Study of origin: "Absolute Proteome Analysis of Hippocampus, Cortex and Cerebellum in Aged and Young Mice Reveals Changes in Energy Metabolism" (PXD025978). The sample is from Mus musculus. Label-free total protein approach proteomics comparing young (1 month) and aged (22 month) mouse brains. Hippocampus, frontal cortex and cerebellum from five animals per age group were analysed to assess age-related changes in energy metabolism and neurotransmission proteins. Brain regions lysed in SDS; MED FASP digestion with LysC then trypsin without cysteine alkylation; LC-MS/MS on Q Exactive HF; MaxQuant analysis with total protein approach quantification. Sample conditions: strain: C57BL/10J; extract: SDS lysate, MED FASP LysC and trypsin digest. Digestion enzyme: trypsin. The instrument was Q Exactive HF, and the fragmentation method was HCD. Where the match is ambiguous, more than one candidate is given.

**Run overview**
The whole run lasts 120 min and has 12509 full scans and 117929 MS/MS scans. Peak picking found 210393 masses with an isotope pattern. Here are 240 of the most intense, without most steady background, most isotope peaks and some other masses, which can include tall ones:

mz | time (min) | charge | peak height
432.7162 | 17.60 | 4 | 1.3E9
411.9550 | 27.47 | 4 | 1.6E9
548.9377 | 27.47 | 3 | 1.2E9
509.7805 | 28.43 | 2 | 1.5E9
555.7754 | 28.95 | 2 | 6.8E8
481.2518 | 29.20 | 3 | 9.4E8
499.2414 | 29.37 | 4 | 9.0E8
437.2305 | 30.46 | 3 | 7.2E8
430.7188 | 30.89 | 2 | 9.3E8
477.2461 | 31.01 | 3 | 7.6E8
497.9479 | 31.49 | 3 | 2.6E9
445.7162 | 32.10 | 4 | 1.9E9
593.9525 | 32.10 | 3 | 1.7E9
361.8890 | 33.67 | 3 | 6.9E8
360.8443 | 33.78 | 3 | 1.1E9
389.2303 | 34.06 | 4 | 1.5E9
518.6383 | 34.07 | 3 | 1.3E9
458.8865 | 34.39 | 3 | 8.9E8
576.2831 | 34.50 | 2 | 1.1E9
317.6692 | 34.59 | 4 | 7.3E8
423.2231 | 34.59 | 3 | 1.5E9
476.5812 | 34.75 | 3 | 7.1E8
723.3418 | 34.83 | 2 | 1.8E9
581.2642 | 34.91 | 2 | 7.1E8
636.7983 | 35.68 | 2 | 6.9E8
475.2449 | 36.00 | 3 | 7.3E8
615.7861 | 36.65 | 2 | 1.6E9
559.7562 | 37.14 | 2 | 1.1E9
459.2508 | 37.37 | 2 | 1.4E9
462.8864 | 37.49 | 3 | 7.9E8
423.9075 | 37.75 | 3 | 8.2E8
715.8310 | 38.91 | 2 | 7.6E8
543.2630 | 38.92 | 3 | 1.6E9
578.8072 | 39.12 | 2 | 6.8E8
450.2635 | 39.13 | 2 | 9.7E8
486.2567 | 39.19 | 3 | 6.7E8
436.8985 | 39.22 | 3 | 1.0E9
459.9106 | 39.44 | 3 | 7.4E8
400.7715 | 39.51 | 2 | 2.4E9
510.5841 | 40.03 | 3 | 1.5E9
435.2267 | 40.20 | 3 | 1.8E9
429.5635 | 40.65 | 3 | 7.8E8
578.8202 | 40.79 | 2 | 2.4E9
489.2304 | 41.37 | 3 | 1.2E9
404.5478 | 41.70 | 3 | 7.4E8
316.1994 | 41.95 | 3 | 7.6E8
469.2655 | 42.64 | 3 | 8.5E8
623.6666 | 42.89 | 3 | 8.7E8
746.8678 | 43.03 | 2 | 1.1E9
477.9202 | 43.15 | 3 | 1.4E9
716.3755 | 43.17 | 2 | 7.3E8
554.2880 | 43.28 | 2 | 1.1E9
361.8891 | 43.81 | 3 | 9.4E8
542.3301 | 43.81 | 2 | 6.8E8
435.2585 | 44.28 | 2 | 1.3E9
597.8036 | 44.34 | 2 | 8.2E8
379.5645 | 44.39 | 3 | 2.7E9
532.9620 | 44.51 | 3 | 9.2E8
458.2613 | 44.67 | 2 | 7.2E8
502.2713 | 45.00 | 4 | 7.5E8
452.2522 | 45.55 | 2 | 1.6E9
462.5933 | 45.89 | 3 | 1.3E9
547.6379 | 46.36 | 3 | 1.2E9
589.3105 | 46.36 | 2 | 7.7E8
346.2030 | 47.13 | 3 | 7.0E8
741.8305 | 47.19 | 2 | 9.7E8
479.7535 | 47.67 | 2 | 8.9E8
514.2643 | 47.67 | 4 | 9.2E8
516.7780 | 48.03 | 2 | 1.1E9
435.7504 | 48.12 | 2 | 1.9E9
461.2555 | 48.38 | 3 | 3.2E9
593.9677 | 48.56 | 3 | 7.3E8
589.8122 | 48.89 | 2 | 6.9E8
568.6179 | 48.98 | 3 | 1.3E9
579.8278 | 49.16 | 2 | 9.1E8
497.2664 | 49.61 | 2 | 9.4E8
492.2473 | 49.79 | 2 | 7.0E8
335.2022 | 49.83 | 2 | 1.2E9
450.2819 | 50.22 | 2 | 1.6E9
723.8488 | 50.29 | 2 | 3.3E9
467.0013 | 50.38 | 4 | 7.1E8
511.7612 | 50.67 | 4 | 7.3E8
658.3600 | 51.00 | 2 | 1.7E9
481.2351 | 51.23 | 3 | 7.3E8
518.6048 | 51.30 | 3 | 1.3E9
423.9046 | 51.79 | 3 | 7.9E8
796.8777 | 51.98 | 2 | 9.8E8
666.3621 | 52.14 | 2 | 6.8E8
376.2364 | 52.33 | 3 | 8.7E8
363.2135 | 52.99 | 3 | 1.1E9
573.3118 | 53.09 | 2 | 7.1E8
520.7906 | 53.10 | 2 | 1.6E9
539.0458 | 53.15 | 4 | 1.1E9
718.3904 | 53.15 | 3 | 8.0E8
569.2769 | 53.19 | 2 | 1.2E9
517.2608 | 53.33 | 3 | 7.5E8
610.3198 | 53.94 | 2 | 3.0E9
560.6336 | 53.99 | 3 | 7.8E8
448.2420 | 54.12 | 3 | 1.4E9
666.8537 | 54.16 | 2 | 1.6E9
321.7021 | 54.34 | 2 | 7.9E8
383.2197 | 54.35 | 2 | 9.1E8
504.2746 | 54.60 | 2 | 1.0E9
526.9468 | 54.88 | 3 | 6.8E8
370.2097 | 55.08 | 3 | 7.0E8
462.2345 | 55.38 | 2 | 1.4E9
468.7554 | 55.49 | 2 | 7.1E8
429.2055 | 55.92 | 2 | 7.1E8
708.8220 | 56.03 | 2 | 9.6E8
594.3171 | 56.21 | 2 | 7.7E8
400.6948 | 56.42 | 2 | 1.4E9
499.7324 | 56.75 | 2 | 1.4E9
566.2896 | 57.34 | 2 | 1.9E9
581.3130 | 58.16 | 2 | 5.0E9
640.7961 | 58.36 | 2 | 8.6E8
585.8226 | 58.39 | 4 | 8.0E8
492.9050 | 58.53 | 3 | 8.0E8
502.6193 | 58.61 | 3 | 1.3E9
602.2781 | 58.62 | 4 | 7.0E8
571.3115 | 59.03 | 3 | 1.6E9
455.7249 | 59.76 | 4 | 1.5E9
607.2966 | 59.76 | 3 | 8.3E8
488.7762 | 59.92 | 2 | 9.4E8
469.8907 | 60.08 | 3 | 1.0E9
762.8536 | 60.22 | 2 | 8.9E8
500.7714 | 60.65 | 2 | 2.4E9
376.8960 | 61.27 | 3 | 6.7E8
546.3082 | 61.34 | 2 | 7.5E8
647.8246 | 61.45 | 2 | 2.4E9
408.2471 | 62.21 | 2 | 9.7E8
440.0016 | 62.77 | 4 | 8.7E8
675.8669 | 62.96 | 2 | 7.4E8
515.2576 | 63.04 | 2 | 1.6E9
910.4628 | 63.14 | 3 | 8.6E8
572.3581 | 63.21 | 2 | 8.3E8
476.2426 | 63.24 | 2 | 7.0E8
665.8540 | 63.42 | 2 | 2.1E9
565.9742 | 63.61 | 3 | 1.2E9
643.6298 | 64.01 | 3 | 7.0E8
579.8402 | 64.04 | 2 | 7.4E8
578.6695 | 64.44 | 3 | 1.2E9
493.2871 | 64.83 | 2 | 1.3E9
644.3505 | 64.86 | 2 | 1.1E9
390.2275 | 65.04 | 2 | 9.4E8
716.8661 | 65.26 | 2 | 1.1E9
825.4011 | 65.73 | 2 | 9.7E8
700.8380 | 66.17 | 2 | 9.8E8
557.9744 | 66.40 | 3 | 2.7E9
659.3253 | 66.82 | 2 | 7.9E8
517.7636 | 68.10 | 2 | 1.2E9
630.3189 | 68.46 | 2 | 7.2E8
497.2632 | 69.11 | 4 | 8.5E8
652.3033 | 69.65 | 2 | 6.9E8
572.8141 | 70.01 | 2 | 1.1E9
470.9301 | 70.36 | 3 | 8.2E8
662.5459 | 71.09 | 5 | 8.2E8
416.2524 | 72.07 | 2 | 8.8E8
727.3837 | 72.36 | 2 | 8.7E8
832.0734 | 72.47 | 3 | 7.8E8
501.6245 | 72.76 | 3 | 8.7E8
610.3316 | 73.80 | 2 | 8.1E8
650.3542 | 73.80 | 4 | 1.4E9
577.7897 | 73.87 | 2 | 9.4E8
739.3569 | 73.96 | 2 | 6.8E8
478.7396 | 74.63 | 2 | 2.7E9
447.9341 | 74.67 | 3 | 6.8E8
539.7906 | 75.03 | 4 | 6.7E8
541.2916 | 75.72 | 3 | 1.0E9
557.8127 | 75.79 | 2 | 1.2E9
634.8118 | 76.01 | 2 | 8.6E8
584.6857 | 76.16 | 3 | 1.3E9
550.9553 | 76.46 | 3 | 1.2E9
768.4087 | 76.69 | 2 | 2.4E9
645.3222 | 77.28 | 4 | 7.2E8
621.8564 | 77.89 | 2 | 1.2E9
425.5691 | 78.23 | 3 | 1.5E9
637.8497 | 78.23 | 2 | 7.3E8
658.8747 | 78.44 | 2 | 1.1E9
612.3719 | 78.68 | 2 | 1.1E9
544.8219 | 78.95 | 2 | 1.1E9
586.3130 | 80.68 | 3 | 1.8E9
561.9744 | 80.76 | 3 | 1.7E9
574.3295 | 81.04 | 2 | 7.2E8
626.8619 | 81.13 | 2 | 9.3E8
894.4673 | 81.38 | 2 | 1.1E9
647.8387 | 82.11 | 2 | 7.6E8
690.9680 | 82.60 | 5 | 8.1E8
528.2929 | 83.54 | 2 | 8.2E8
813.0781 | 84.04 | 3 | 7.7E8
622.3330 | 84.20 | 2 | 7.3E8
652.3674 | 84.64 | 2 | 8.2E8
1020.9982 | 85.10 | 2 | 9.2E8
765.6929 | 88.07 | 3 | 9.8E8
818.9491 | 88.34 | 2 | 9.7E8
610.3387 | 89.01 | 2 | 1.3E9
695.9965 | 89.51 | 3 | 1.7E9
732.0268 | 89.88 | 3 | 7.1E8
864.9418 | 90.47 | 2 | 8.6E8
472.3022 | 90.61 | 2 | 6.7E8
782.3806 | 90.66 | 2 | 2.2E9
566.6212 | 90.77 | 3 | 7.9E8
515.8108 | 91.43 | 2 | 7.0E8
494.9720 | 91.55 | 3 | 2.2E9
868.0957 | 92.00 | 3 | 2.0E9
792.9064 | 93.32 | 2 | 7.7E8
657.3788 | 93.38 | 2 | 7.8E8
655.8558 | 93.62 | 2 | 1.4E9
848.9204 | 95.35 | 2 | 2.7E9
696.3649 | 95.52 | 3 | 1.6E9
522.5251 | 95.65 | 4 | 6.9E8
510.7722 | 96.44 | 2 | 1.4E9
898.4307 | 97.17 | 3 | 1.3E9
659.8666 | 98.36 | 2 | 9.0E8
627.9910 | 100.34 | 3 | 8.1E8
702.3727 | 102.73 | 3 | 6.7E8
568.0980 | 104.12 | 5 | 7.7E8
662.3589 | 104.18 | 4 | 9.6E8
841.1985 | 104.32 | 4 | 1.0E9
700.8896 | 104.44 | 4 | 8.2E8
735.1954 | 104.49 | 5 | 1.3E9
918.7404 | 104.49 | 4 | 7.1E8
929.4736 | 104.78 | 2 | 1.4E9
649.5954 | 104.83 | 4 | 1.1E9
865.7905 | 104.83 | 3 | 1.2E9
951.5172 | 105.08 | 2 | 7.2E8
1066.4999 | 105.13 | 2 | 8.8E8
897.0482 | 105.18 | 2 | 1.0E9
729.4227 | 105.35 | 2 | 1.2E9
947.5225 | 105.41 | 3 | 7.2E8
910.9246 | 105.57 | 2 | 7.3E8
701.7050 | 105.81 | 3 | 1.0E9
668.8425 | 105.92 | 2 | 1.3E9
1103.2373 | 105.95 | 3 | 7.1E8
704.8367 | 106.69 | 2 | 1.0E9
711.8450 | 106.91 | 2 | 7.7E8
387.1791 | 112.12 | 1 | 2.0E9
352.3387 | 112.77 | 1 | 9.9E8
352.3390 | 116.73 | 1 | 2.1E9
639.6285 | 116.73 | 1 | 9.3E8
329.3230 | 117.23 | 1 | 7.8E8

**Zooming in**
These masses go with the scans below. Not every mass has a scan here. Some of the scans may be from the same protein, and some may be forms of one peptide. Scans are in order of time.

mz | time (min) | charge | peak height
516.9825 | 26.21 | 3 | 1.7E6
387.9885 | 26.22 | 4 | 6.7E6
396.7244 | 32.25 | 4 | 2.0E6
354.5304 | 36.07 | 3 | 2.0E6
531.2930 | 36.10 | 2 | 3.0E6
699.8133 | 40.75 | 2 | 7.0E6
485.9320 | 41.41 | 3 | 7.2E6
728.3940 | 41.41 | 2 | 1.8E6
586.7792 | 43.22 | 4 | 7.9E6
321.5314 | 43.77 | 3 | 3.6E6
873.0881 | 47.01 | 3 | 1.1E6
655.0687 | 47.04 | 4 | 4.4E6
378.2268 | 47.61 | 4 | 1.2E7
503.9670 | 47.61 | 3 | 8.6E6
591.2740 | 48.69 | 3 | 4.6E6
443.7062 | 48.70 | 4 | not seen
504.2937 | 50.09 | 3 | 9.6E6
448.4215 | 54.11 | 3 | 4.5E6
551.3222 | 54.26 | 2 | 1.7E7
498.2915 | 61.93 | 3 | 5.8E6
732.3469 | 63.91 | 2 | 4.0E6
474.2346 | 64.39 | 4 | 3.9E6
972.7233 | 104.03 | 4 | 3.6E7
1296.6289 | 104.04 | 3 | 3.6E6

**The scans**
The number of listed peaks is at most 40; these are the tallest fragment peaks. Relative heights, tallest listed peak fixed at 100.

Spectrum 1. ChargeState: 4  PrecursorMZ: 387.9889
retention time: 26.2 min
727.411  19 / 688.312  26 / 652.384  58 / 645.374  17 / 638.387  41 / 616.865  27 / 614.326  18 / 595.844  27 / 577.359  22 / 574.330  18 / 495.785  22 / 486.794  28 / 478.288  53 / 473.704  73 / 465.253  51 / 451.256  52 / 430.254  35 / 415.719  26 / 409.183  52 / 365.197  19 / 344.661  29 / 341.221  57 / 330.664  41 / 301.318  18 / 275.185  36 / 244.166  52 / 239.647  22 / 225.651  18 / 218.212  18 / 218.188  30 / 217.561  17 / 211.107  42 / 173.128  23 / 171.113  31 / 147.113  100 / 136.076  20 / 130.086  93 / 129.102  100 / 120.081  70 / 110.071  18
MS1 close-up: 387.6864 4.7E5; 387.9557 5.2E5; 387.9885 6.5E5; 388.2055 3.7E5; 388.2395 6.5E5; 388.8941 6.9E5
Peak annotations: y1 +K (147.113), y8^2 (430.254), y9^2 +L (486.794), b4 (478.288), b4^2 (239.647), b5 +V (577.359), b11^2 (616.865), b12^2 +A (652.384), y1-18 (129.102), y1-17 (130.086), immonium H (110.071)
Proposed sequence: LARHVLTGREVAVK
How sure: probable
Also possible: nothing close
Protein: Serine/threonine-protein kinase MARK1 (Mark1, Q8VHJ5)

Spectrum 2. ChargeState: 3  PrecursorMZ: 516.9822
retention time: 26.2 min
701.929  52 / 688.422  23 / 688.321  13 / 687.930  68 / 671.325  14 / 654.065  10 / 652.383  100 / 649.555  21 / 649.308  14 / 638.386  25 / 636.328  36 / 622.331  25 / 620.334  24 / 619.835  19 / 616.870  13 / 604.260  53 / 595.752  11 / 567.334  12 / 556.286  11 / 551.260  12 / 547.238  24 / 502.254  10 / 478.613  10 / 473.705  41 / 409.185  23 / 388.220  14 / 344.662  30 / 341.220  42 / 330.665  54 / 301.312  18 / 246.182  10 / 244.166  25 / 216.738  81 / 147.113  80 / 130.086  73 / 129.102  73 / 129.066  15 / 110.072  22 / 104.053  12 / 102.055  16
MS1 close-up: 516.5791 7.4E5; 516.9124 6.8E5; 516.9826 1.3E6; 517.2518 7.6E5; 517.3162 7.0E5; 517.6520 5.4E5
The same neutral mass as scan 1, in a different charge state and at about the same time. The peaks in common include that scan's b11^2, b12^2 and y1.
Peak annotations: y1 +K (147.113), y2 +V (246.182), b10^2 (567.334), b11^2 +V (616.870), b12^2 +A (652.383), b13^2 +V (701.929), y1-18 (129.102), y1-17 (130.086), immonium E (102.055), immonium H (110.072)
Proposed sequence: LARHVLTGREVAVK
How sure: probable
Also possible: nothing close
Protein: Serine/threonine-protein kinase MARK1 (Mark1, Q8VHJ5)

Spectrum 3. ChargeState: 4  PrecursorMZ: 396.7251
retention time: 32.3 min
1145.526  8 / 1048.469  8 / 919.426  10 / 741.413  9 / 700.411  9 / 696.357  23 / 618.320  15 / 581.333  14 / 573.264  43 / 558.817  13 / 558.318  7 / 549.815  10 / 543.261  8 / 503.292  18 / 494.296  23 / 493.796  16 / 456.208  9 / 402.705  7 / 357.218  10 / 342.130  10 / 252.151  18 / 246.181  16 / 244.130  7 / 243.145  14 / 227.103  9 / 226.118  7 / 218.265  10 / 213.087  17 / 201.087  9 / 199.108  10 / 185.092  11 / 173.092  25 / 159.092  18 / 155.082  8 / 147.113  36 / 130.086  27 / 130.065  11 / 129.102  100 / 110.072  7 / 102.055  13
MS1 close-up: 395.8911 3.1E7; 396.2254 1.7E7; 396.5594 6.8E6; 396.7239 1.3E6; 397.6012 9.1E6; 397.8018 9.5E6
Peak annotations: y1 +K (147.113), y6 (700.411), y1-18 (129.102), y1-17 (130.086), immonium E (102.055)
Proposed sequence: SEVTASPLVGPDRKK
How sure: possible
Also possible: nothing close
Protein: Serine/threonine-protein kinase MARK1 (Mark1, Q8VHJ5), if the peptide is right
Apparently also in the isolation window: IKDPDAAKPEDWDERAK/5 at m/z 397.60, with y4 (503.292), y5 (618.320), y7 (919.426), y8 (1048.469), y9 (1145.526)

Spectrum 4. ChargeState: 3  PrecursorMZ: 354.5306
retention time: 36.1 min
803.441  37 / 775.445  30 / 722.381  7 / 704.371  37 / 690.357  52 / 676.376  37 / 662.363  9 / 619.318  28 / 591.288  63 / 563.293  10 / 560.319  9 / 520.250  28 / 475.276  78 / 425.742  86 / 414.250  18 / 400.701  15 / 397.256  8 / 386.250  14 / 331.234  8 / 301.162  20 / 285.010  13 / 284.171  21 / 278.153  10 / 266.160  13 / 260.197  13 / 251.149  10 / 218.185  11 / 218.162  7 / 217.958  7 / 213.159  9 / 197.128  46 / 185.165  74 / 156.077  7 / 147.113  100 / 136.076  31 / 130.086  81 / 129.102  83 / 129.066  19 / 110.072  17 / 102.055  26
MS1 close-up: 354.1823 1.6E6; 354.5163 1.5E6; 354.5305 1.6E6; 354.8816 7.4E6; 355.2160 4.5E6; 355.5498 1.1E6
Peak annotations: y1 +K (147.113), y2 +M (278.153), b3 +RGS (301.162), b4 +L (414.250), y1-18 (129.102), y1-17 (130.086), a4 (386.250), immonium E (102.055)
Proposed sequence: RGSLEQIMK
How sure: confident
Also possible: nothing close
Protein: Serine/threonine-protein kinase MARK1 (Mark1, Q8VHJ5)

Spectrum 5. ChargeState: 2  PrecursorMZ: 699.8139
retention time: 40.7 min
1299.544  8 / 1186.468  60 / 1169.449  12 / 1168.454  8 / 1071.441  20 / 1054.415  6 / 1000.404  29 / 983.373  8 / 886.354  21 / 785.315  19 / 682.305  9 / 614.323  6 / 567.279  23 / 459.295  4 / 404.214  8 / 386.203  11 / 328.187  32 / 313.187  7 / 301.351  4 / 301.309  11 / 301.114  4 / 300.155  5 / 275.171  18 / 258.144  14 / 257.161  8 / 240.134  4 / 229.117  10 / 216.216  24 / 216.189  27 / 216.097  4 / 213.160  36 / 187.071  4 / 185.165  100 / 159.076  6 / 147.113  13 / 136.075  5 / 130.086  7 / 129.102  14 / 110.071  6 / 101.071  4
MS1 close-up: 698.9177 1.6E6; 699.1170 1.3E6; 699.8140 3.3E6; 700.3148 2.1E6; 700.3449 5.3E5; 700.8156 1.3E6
Peak annotations: y1 +K (147.113), y2 +Q (275.171), y3 +E (404.214), y4 +Y (567.279), y5 +D (682.305), y6 +C (785.315), y7 +T (886.354), y8 +N (1000.404), y9 +A (1071.441), y10 +D (1186.468), y11 +L (1299.544), b2 +VL (213.160), b3 +D (328.187), y1-18 (129.102), y1-17 (130.086), y2-18 (257.161), y2-17 (258.144), y3-18 (386.203), y8-17 (983.373), y9-17 (1054.415), y10-18 (1168.454), y10-17 (1169.449), a2 (185.165), internal-DA-28 (159.076), internal-DA (187.071), internal-NT (216.097), internal-LD (229.117), internal-LDA (300.155), internal-DAN (301.114), immonium Q (101.071), immonium Y (136.075)
Proposed sequence: VLDANTCDYEQK
How sure: confident
Also possible: nothing close
Protein: Serine/threonine-protein kinase MARK1 (Mark1, Q8VHJ5)

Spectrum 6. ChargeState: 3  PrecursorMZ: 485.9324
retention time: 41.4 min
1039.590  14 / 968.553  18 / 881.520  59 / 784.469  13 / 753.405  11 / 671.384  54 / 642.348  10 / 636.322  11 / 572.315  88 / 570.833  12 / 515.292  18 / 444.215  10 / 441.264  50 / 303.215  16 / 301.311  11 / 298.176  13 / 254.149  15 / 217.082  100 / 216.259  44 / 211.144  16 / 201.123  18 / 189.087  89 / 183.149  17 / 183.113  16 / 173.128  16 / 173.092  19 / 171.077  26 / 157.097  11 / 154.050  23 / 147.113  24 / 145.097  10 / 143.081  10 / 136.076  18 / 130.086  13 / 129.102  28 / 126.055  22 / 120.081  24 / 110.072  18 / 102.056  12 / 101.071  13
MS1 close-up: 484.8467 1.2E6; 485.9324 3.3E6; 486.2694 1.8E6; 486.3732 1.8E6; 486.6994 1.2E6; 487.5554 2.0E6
Peak annotations: y1 +K (147.113), y2 +R (303.215), y4 +PD (515.292), y5 +G (572.315), y6 +V (671.384), y7 +L (784.469), y8 +P (881.520), y8^2 (441.264), y9 +S (968.553), y10 +A (1039.590), b2 +SE (217.082), y1-18 (129.102), y1-17 (130.086), a2 (189.087), internal-TA-28 (145.097), internal-VG (157.097), internal-TA (173.092), internal-VT-28 (173.128), internal-VT-18 (183.113), internal-PL-28 (183.149), internal-VT (201.123), internal-PL (211.144), internal-VGP (254.149), internal-SPL (298.176), immonium E (102.056)
Proposed sequence: SEVTASPLVGPDRK
How sure: confident
Also possible: nothing close
Protein: Serine/threonine-protein kinase MARK1 (Mark1, Q8VHJ5)

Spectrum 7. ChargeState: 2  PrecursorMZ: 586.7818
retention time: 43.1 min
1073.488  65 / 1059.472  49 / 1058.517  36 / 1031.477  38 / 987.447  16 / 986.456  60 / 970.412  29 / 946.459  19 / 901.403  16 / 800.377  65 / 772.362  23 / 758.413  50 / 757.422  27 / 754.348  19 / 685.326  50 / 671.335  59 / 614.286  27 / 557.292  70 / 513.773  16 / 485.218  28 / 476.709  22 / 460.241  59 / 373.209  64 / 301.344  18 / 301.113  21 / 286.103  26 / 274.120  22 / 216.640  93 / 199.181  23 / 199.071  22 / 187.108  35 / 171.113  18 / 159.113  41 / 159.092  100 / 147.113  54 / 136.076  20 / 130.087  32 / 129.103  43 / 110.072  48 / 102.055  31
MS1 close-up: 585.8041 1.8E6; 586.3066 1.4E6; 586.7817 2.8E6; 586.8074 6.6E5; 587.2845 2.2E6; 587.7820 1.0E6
Peak annotations: y1 +K (147.113), y3 +PE (373.209), y4 +S (460.241), y5 +P (557.292), y6 +N (671.335), y7 +E (800.377), y8 +W (986.456), y9 +S (1073.488), b2 +VS (187.108), y1-18 (129.103), y1-17 (130.087), y8-17^2 (485.218), a2 (159.113), internal-SW (274.120), immonium E (102.055), immonium W (159.092)
Proposed sequence: VSWENPSPEK
How sure: probable
Also possible: nothing close

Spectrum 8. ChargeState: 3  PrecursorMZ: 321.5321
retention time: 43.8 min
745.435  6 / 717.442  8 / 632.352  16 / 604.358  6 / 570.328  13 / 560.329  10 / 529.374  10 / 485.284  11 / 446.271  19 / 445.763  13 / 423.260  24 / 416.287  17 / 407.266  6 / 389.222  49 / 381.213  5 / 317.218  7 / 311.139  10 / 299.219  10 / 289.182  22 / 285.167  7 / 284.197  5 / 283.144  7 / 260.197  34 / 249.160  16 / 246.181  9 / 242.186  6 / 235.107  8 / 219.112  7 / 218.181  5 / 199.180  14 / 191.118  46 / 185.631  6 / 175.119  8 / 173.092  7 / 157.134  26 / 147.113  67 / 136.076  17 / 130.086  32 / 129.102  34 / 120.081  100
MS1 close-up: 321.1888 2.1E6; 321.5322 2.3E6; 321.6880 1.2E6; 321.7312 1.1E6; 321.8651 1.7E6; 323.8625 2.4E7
Peak annotations: y1 +K (147.113), y2 +L (260.197), y3 +F (407.266), y8^2 (446.271), b3 +AGR (285.167), b5 +IS (485.284), y1-18 (129.102), y1-17 (130.086), y2-18 (242.186), b4-17^2 (191.118), internal-AF (219.112), immonium F (120.081)
Proposed sequence: AGRISAFLK
How sure: confident
Also possible: nothing close
Protein: NADH dehydrogenase [ubiquinone] 1 alpha subcomplex subunit 3 (Ndufa3, Q9CQ91)

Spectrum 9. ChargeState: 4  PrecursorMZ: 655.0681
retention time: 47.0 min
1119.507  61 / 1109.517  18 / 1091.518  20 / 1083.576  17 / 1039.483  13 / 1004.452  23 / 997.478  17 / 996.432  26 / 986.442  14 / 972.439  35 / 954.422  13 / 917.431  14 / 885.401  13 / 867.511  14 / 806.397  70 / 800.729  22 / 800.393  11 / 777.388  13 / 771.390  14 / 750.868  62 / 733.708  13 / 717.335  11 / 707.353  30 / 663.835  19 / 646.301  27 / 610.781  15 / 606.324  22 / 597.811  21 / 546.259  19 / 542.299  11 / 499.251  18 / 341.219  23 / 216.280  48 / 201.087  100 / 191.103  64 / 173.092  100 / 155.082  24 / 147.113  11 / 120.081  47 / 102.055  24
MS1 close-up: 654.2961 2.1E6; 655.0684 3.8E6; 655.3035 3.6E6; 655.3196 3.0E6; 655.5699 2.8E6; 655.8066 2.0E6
Peak annotations: y1 +K (147.113), y3 +PP (341.219), y8 (867.511), y10 +SE (1083.576), y10^2 (542.299), y11^2 +Q (606.324), y12^2 +D (663.835), y13^2 +S (707.353), y14^2 +S (750.868), y20^3 (733.708), y21^3 +M (777.388), y22^3 +S (806.397), b2 +AE (201.087), b9 (1004.452), b12^2 +LSS (646.301), y11-17^2 (597.811), b9-18 (986.442), a2 (173.092), immonium E (102.055)
Proposed sequence: AESMLRNDSLSSDQSESVRPSPPK
How sure: confident
Also possible: nothing close
Protein: Regulating synaptic membrane exocytosis 1 (Rims1, F6VBV0)

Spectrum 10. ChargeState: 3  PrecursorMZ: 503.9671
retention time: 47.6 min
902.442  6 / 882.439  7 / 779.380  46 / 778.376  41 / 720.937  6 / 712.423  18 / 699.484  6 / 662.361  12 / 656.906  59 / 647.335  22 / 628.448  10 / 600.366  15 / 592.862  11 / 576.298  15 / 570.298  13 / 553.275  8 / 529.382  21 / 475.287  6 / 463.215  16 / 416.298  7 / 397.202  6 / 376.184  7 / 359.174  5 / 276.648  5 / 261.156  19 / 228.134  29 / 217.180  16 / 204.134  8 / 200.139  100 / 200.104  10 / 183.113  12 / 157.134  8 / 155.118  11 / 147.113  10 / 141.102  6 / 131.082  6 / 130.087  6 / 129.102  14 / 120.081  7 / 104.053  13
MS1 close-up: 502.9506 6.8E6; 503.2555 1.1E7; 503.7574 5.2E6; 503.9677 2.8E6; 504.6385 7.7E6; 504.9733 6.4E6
Peak annotations: y1 +K (147.113), y3 +LR (416.298), y4 +L (529.382), y5 +V (628.448), y6 +A (699.484), b5 (570.298), b9 (882.439), y1-18 (129.102), y1-17 (130.087), y3-17^2 (200.139), b5-17 (553.275), b5-18^2 (276.648), b8-18^2 (397.202)
Proposed sequence: QGRLDPGSAVLLRK
How sure: probable
Also possible: nothing close
Protein: Regulating synaptic membrane exocytosis 1 (Rims1, F6VBV0)
Apparently also in the isolation window: NIMALSDGGK/2 at m/z 503.26, with y2 (204.134), b2 (228.134), y3 (261.156), b3 (359.174), y4 (376.184), y5 (463.215), y6 (576.298), y7 (647.335), y8 (778.376)

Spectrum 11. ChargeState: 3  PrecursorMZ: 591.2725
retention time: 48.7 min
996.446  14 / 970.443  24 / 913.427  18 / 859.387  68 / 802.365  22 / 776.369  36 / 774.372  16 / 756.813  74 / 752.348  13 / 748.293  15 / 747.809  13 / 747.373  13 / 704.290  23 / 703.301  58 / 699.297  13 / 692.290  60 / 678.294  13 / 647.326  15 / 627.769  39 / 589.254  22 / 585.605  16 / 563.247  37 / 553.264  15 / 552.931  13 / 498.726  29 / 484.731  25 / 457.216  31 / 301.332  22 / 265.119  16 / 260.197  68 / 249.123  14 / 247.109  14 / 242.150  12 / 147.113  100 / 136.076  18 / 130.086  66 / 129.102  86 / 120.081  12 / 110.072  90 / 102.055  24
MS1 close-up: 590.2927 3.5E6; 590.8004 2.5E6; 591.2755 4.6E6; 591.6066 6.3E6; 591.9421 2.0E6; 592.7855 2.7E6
Peak annotations: y1 +K (147.113), y2 +L (260.197), y5 +EEE (647.326), y6 +E (776.369), y7 +H (913.427), y7^2 (457.216), y8 +G (970.443), y13^3 (552.931), b4 (589.254), b5 +N (703.301), b6 +V (802.365), b7 +G (859.387), b8 +H (996.446), b8^2 (498.726), b9^2 +E (563.247), b10^2 +E (627.769), b11^2 +E (692.290), b12^2 +E (756.813), y1-18 (129.102), y1-17 (130.086), b12-18^2 (747.809), b12-17^2 (748.293), a6 (774.372), immonium E (102.055), immonium H (110.072), y13^3 isotope (553.264)
Proposed sequence: DRWMNVGHEEEELK
How sure: confident
Also possible: nothing close
Protein: Serine/threonine-protein kinase MARK1 (Mark1, Q8VHJ5)

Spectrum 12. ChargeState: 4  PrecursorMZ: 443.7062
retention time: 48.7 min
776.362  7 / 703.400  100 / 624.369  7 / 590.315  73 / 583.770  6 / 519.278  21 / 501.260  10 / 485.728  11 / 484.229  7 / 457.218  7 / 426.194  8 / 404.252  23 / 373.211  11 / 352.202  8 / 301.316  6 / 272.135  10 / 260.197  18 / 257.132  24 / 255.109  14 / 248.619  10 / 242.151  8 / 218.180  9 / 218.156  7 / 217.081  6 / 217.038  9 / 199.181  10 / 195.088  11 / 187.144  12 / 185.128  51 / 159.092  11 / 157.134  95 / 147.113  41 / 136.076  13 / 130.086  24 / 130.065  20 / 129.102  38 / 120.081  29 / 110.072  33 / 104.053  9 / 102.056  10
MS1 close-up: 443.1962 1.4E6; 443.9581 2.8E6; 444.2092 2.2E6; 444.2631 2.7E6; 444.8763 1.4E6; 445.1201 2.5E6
The same neutral mass as scan 11, in a different charge state and at about the same time. Shared peaks include that scan's y1, y2, y6 and y7^2.
Peak annotations: y1 +K (147.113), y2 +L (260.197), y6 (776.362), y7^2 +H (457.218), y8^2 +G (485.728), b2 +DR (272.135), y1-18 (129.102), y1-17 (130.086), y4-17 (501.260), y10-17^2 (583.770), b2-17 (255.109), immonium E (102.056), immonium M (104.053), immonium H (110.072), immonium W (159.092)
Proposed sequence: DRWMNVGHEEEELK
How sure: probable
Also possible: nothing close
Protein: Serine/threonine-protein kinase MARK1 (Mark1, Q8VHJ5)

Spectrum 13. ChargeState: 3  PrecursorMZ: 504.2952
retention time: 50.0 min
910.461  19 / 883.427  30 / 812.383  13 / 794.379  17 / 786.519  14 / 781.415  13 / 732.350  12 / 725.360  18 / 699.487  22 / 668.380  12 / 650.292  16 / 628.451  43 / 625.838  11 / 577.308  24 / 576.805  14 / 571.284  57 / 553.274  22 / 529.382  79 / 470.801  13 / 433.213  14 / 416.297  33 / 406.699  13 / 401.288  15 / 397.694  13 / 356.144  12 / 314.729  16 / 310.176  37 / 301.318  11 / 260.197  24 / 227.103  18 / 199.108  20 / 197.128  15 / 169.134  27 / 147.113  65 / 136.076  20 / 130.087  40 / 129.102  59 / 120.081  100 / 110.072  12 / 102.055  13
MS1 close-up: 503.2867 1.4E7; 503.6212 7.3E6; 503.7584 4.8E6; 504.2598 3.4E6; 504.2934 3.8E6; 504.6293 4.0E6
Compared with scan 10, this peptide measures about 0.98 Da heavier. Recurring here: scan 10's y1, y3, y4, y5 and y6. Moved by the same mass: scan 10's b5 to 571.284, b9 to 883.427.
Peak annotations: y1 +K (147.113), y3 +LR (416.297), y4 +L (529.382), y5 +V (628.451), y5^2 (314.729), y6 +A (699.487), y7 +S (786.519), y9^2 +PG (470.801), b5 (571.284), b7 +PG (725.360), b8 +S (812.383), b8^2 (406.699), b9 +A (883.427), y1-18 (129.102), y1-17 (130.087), b5-18 (553.274), b8-18 (794.379), b8-18^2 (397.694), b9-18^2 (433.213), a1 (102.055)
Proposed sequence: Q(deam)GRLDPGSAVLLRK
How sure: probable
Also possible: nothing close
Protein: Regulating synaptic membrane exocytosis 1 (Rims1, F6VBV0)

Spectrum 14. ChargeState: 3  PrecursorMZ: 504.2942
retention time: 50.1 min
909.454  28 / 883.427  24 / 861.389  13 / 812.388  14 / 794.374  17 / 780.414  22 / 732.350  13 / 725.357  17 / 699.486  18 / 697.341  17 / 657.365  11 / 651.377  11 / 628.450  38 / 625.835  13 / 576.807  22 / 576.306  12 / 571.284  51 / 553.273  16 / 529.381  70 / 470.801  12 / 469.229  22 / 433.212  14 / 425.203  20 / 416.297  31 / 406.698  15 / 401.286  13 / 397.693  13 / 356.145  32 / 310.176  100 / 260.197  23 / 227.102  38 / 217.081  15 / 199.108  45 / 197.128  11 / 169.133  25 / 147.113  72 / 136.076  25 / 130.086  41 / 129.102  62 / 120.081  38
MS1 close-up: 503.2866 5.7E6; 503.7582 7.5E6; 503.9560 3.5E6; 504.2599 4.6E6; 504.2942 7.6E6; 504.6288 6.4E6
The same precursor as scan 13 and at about the same time. Shared peaks include that scan's b8^2, b9, y1, y3, y4, y5, y6 and y9^2.
Peak annotations: y1 +K (147.113), y3 +LR (416.297), y4 +L (529.381), y5 +V (628.450), y6 +A (699.486), y9^2 +PGS (470.801), b5 (571.284), b7 +PG (725.357), b8 +S (812.388), b8^2 (406.698), b9 +A (883.427), y1-18 (129.102), y1-17 (130.086), b5-18 (553.273), b8-18 (794.374), b8-18^2 (397.693), b9-18^2 (433.212)
Proposed sequence: Q(deam)GRLDPGSAVLLRK
How sure: confident
Also possible: nothing close
Protein: Regulating synaptic membrane exocytosis 1 (Rims1, F6VBV0)

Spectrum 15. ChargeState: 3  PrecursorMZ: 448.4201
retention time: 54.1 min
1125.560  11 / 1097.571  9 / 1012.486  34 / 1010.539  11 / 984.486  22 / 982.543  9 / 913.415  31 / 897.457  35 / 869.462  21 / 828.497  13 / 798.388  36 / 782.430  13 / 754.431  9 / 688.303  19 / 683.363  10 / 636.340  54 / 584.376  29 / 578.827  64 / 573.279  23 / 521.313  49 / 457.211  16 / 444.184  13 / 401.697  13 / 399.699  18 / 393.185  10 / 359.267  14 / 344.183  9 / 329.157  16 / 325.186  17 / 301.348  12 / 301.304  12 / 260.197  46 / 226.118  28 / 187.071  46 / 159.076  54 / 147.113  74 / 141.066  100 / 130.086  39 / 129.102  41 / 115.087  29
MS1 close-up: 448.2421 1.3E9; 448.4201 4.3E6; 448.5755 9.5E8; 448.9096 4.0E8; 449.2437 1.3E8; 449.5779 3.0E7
Peak annotations: none made
Proposed sequence: unknown

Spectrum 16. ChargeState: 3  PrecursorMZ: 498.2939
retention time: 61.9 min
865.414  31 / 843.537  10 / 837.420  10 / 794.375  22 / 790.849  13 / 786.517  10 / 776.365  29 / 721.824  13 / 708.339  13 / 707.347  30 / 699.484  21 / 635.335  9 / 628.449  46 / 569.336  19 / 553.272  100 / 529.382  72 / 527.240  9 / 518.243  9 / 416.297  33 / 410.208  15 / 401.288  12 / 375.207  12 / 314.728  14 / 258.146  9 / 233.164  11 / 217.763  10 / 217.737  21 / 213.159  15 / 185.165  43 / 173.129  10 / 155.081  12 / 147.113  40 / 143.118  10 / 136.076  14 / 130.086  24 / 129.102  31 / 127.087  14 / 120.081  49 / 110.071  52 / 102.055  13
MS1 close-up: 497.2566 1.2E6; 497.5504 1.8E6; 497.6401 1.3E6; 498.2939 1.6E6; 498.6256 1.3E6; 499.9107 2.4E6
Relative to scan 10, this peptide measures about 17.02 Da lighter. Shared peaks include scan 10's y1, y3, y4, y5 and y6. Moved by the same mass: that scan's b5 to 553.272, b9 to 865.414.
Peak annotations: y1 +K (147.113), y3 +LR (416.297), y4 +L (529.382), y5 +V (628.449), y5^2 (314.728), y6 +A (699.484), y7 +S (786.517), y8 +G (843.537), b5 (553.272), b7 +PG (707.347), b8 +S (794.375), b9 +A (865.414), y1-18 (129.102), y1-17 (130.086), b8-18 (776.365), a9 (837.420), internal-PG-28 (127.087), internal-PG (155.081), internal-VL-28 (185.165), internal-VL (213.159), internal-SAV (258.146)
Proposed sequence: (pyro)-QGRLDPGSAVLLRK
How sure: probable
Also possible: nothing close
Protein: Regulating synaptic membrane exocytosis 1 (Rims1, F6VBV0)

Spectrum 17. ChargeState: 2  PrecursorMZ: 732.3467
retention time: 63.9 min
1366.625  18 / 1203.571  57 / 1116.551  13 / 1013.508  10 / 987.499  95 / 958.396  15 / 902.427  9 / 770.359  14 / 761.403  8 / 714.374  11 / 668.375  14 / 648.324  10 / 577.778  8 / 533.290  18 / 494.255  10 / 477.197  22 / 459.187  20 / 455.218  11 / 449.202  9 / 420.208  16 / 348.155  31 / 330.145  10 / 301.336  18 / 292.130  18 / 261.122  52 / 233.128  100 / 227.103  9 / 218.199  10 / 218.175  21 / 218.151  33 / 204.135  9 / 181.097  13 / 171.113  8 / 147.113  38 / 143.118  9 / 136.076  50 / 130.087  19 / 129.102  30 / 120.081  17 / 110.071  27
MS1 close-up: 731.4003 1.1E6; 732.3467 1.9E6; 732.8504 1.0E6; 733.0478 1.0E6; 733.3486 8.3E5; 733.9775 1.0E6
Peak annotations: y1 +K (147.113), y2 +A (218.151), y4 +SD (420.208), y5 +L (533.290), y6 +D (648.324), y7 +L (761.403), y9 +PE (987.499), y9^2 (494.255), y10 +E (1116.551), y11 +S (1203.571), y12 +Y (1366.625), b2 +PY (261.122), b3 +S (348.155), b4 +E (477.197), y1-18 (129.102), y1-17 (130.087), b3-18 (330.145), b4-18 (459.187), a2 (233.128), a4 (449.202), internal-EP (227.103), immonium Y (136.076)
Proposed sequence: PYSEPELDLSDAK
How sure: confident
Also possible: nothing close
Protein: Serine/threonine-protein kinase MARK1 (Mark1, Q8VHJ5)

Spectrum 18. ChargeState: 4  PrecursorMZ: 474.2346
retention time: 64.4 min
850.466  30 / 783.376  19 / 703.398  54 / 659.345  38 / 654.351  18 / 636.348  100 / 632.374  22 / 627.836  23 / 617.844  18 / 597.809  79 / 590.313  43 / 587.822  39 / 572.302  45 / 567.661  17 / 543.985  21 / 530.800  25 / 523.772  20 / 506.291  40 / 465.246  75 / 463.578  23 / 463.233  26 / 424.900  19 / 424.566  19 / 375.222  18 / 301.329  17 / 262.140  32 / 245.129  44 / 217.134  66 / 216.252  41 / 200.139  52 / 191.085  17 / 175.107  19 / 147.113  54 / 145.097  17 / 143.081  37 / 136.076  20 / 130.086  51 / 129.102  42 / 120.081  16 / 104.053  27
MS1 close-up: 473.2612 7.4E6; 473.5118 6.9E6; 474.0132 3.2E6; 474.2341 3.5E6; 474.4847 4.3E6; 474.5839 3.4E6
Peak annotations: y1 +K (147.113), y8^2 (530.800), y9^2 +N (587.822), y10^2 +P (636.348), y10^3 (424.566), y1-18 (129.102), y1-17 (130.086), y3-17^2 (200.139), y10-17^2 (627.836), a2 (175.107), a3 (262.140), immonium M (104.053), y10^3 isotope (424.900)
Proposed sequence: TTSSMDPNDMLREIRK
How sure: probable
Also possible: nothing close
Protein: Serine/threonine-protein kinase MARK1 (Mark1, Q8VHJ5)

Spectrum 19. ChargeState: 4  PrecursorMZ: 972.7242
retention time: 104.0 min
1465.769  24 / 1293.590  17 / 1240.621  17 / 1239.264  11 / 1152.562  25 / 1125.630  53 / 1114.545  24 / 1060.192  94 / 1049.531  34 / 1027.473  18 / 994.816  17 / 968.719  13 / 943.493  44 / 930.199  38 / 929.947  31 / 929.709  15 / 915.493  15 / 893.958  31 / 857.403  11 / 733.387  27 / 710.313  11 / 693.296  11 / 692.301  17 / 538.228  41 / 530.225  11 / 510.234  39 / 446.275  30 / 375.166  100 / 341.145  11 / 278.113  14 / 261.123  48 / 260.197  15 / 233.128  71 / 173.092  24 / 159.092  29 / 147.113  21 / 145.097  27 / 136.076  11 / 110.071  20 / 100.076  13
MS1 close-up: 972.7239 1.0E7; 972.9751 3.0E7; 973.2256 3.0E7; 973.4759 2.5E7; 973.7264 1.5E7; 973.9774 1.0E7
Peak annotations: y1 +K (147.113), y2 +L (260.197), y3 +W (446.275), y8 (915.493), y10 +PL (1125.630), y13 +PQD (1465.769), y13^2 (733.387), y16^2 +PSH (893.958), y17^2 +V (943.493), y19^2 +PD (1049.531), y27^3 (994.816), y29^3 +PV (1060.192), y30^3 +Y (1114.545), y31^3 +N (1152.562), y33^3 +PY (1239.264), b2 +AT (173.092), b6 (710.313), b5-17 (530.225), b6-18 (692.301), a2 (145.097), internal-PY-28 (233.128), internal-PY (261.123), internal-YN (278.113), internal-PQD (341.145), internal-PYN (375.166), internal-PYNY (538.228), immonium H (110.071), immonium Y (136.076), immonium W (159.092)
Proposed sequence: ATPYNYPVPVRDDGNMPDVPSHPQDPLGPSLDWLK
How sure: probable
Also possible: nothing close
Protein: NADH dehydrogenase [ubiquinone] 1 alpha subcomplex subunit 3 (Ndufa3, Q9CQ91)

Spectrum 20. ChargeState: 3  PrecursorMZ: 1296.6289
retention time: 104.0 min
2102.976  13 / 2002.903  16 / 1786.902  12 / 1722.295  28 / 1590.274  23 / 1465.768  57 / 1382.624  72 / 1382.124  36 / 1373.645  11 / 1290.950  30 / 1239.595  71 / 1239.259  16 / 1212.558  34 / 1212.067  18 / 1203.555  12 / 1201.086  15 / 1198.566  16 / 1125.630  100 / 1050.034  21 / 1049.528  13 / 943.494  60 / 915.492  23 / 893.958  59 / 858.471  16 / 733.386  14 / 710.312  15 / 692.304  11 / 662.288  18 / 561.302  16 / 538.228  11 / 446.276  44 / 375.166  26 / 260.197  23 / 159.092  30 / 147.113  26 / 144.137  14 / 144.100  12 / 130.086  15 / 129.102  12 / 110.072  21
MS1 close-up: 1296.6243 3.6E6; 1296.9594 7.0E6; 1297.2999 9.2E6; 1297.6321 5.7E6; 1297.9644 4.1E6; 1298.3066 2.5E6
Same neutral mass as scan 19, in a different charge state and at about the same time. Recurring here: that scan's y8, y10, y13, y13^2, y16^2, y17^2, y19^2 and y33^3.
Peak annotations: y1 +K (147.113), y2 +L (260.197), y3 +W (446.276), y4 +D (561.302), y7 +PSL (858.471), y8 +G (915.492), y10 +PL (1125.630), y13 +PQD (1465.768), y13^2 (733.386), y16 +PSH (1786.902), y16^2 (893.958), y17^2 +V (943.494), y19^2 +PD (1049.528), y33^3 (1239.259), b6 (710.312), b18 (2002.903), b22^2 (1212.067), b25^2 +PQD (1382.124), y1-18 (129.102), y1-17 (130.086), b6-18 (692.304), p-17^3 (1290.950), internal-PYN (375.166), internal-PYNY (538.228), internal-PSHPQD (662.288), immonium H (110.072), immonium W (159.092), y19^2 isotope (1050.034), b25^2 isotope (1382.624)
Proposed sequence: ATPYNYPVPVRDDGNMPDVPSHPQDPLGPSLDWLK
How sure: probable
Also possible: nothing close
Protein: NADH dehydrogenase [ubiquinone] 1 alpha subcomplex subunit 3 (Ndufa3, Q9CQ91)

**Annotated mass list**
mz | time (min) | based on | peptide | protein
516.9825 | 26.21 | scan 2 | LARHVLTGREVAVK | Mark1
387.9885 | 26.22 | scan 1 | LARHVLTGREVAVK | Mark1
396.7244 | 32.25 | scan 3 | SEVTASPLVGPDRKK (uncertain) | Mark1, if the peptide is right
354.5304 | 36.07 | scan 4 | RGSLEQIMK | Mark1
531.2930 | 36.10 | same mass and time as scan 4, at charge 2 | RGSLEQIMK | Mark1
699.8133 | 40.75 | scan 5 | VLDANTCDYEQK | Mark1
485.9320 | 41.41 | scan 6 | SEVTASPLVGPDRK | Mark1
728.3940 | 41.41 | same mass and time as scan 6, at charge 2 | SEVTASPLVGPDRK | Mark1
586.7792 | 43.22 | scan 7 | VSWENPSPEK | -
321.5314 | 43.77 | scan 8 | AGRISAFLK | Ndufa3
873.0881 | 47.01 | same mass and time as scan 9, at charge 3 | AESMLRNDSLSSDQSESVRPSPPK | Rims1
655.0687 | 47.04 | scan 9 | AESMLRNDSLSSDQSESVRPSPPK | Rims1
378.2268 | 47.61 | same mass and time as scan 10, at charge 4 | QGRLDPGSAVLLRK | Rims1
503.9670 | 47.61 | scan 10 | QGRLDPGSAVLLRK | Rims1
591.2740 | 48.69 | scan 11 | DRWMNVGHEEEELK | Mark1
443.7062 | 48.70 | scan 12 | DRWMNVGHEEEELK | Mark1
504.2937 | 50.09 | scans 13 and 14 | Q(deam)GRLDPGSAVLLRK | Rims1
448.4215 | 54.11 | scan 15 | unassigned | -
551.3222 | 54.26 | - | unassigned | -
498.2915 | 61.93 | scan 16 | (pyro)-QGRLDPGSAVLLRK | Rims1
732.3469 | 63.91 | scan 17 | PYSEPELDLSDAK | Mark1
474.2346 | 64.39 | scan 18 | TTSSMDPNDMLREIRK | Mark1
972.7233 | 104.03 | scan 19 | ATPYNYPVPVRDDGNMPDVPSHPQDPLGPSLDWLK | Ndufa3
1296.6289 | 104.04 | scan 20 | ATPYNYPVPVRDDGNMPDVPSHPQDPLGPSLDWLK | Ndufa3

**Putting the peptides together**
- Scans 1, 2, 4, 5, 6, 11, 12, 17 and 18: 7 peptides of Serine/threonine-protein kinase MARK1 (Mark1, Q8VHJ5). These scans cover residues 76-89, 299-334, 470-483 and 708-735 of its 795 residues. Scan 3 may belong here too.
- Scans 8, 19 and 20: 2 peptides of NADH dehydrogenase [ubiquinone] 1 alpha subcomplex subunit 3 (Ndufa3, Q9CQ91). These scans cover residues 2-10 and 48-82 of its 84 residues.
- Scans 9, 10, 13, 14 and 16: 2 peptides of Regulating synaptic membrane exocytosis 1 (Rims1, F6VBV0). These scans cover residues 487-500 and 506-529 of its 1666 residues.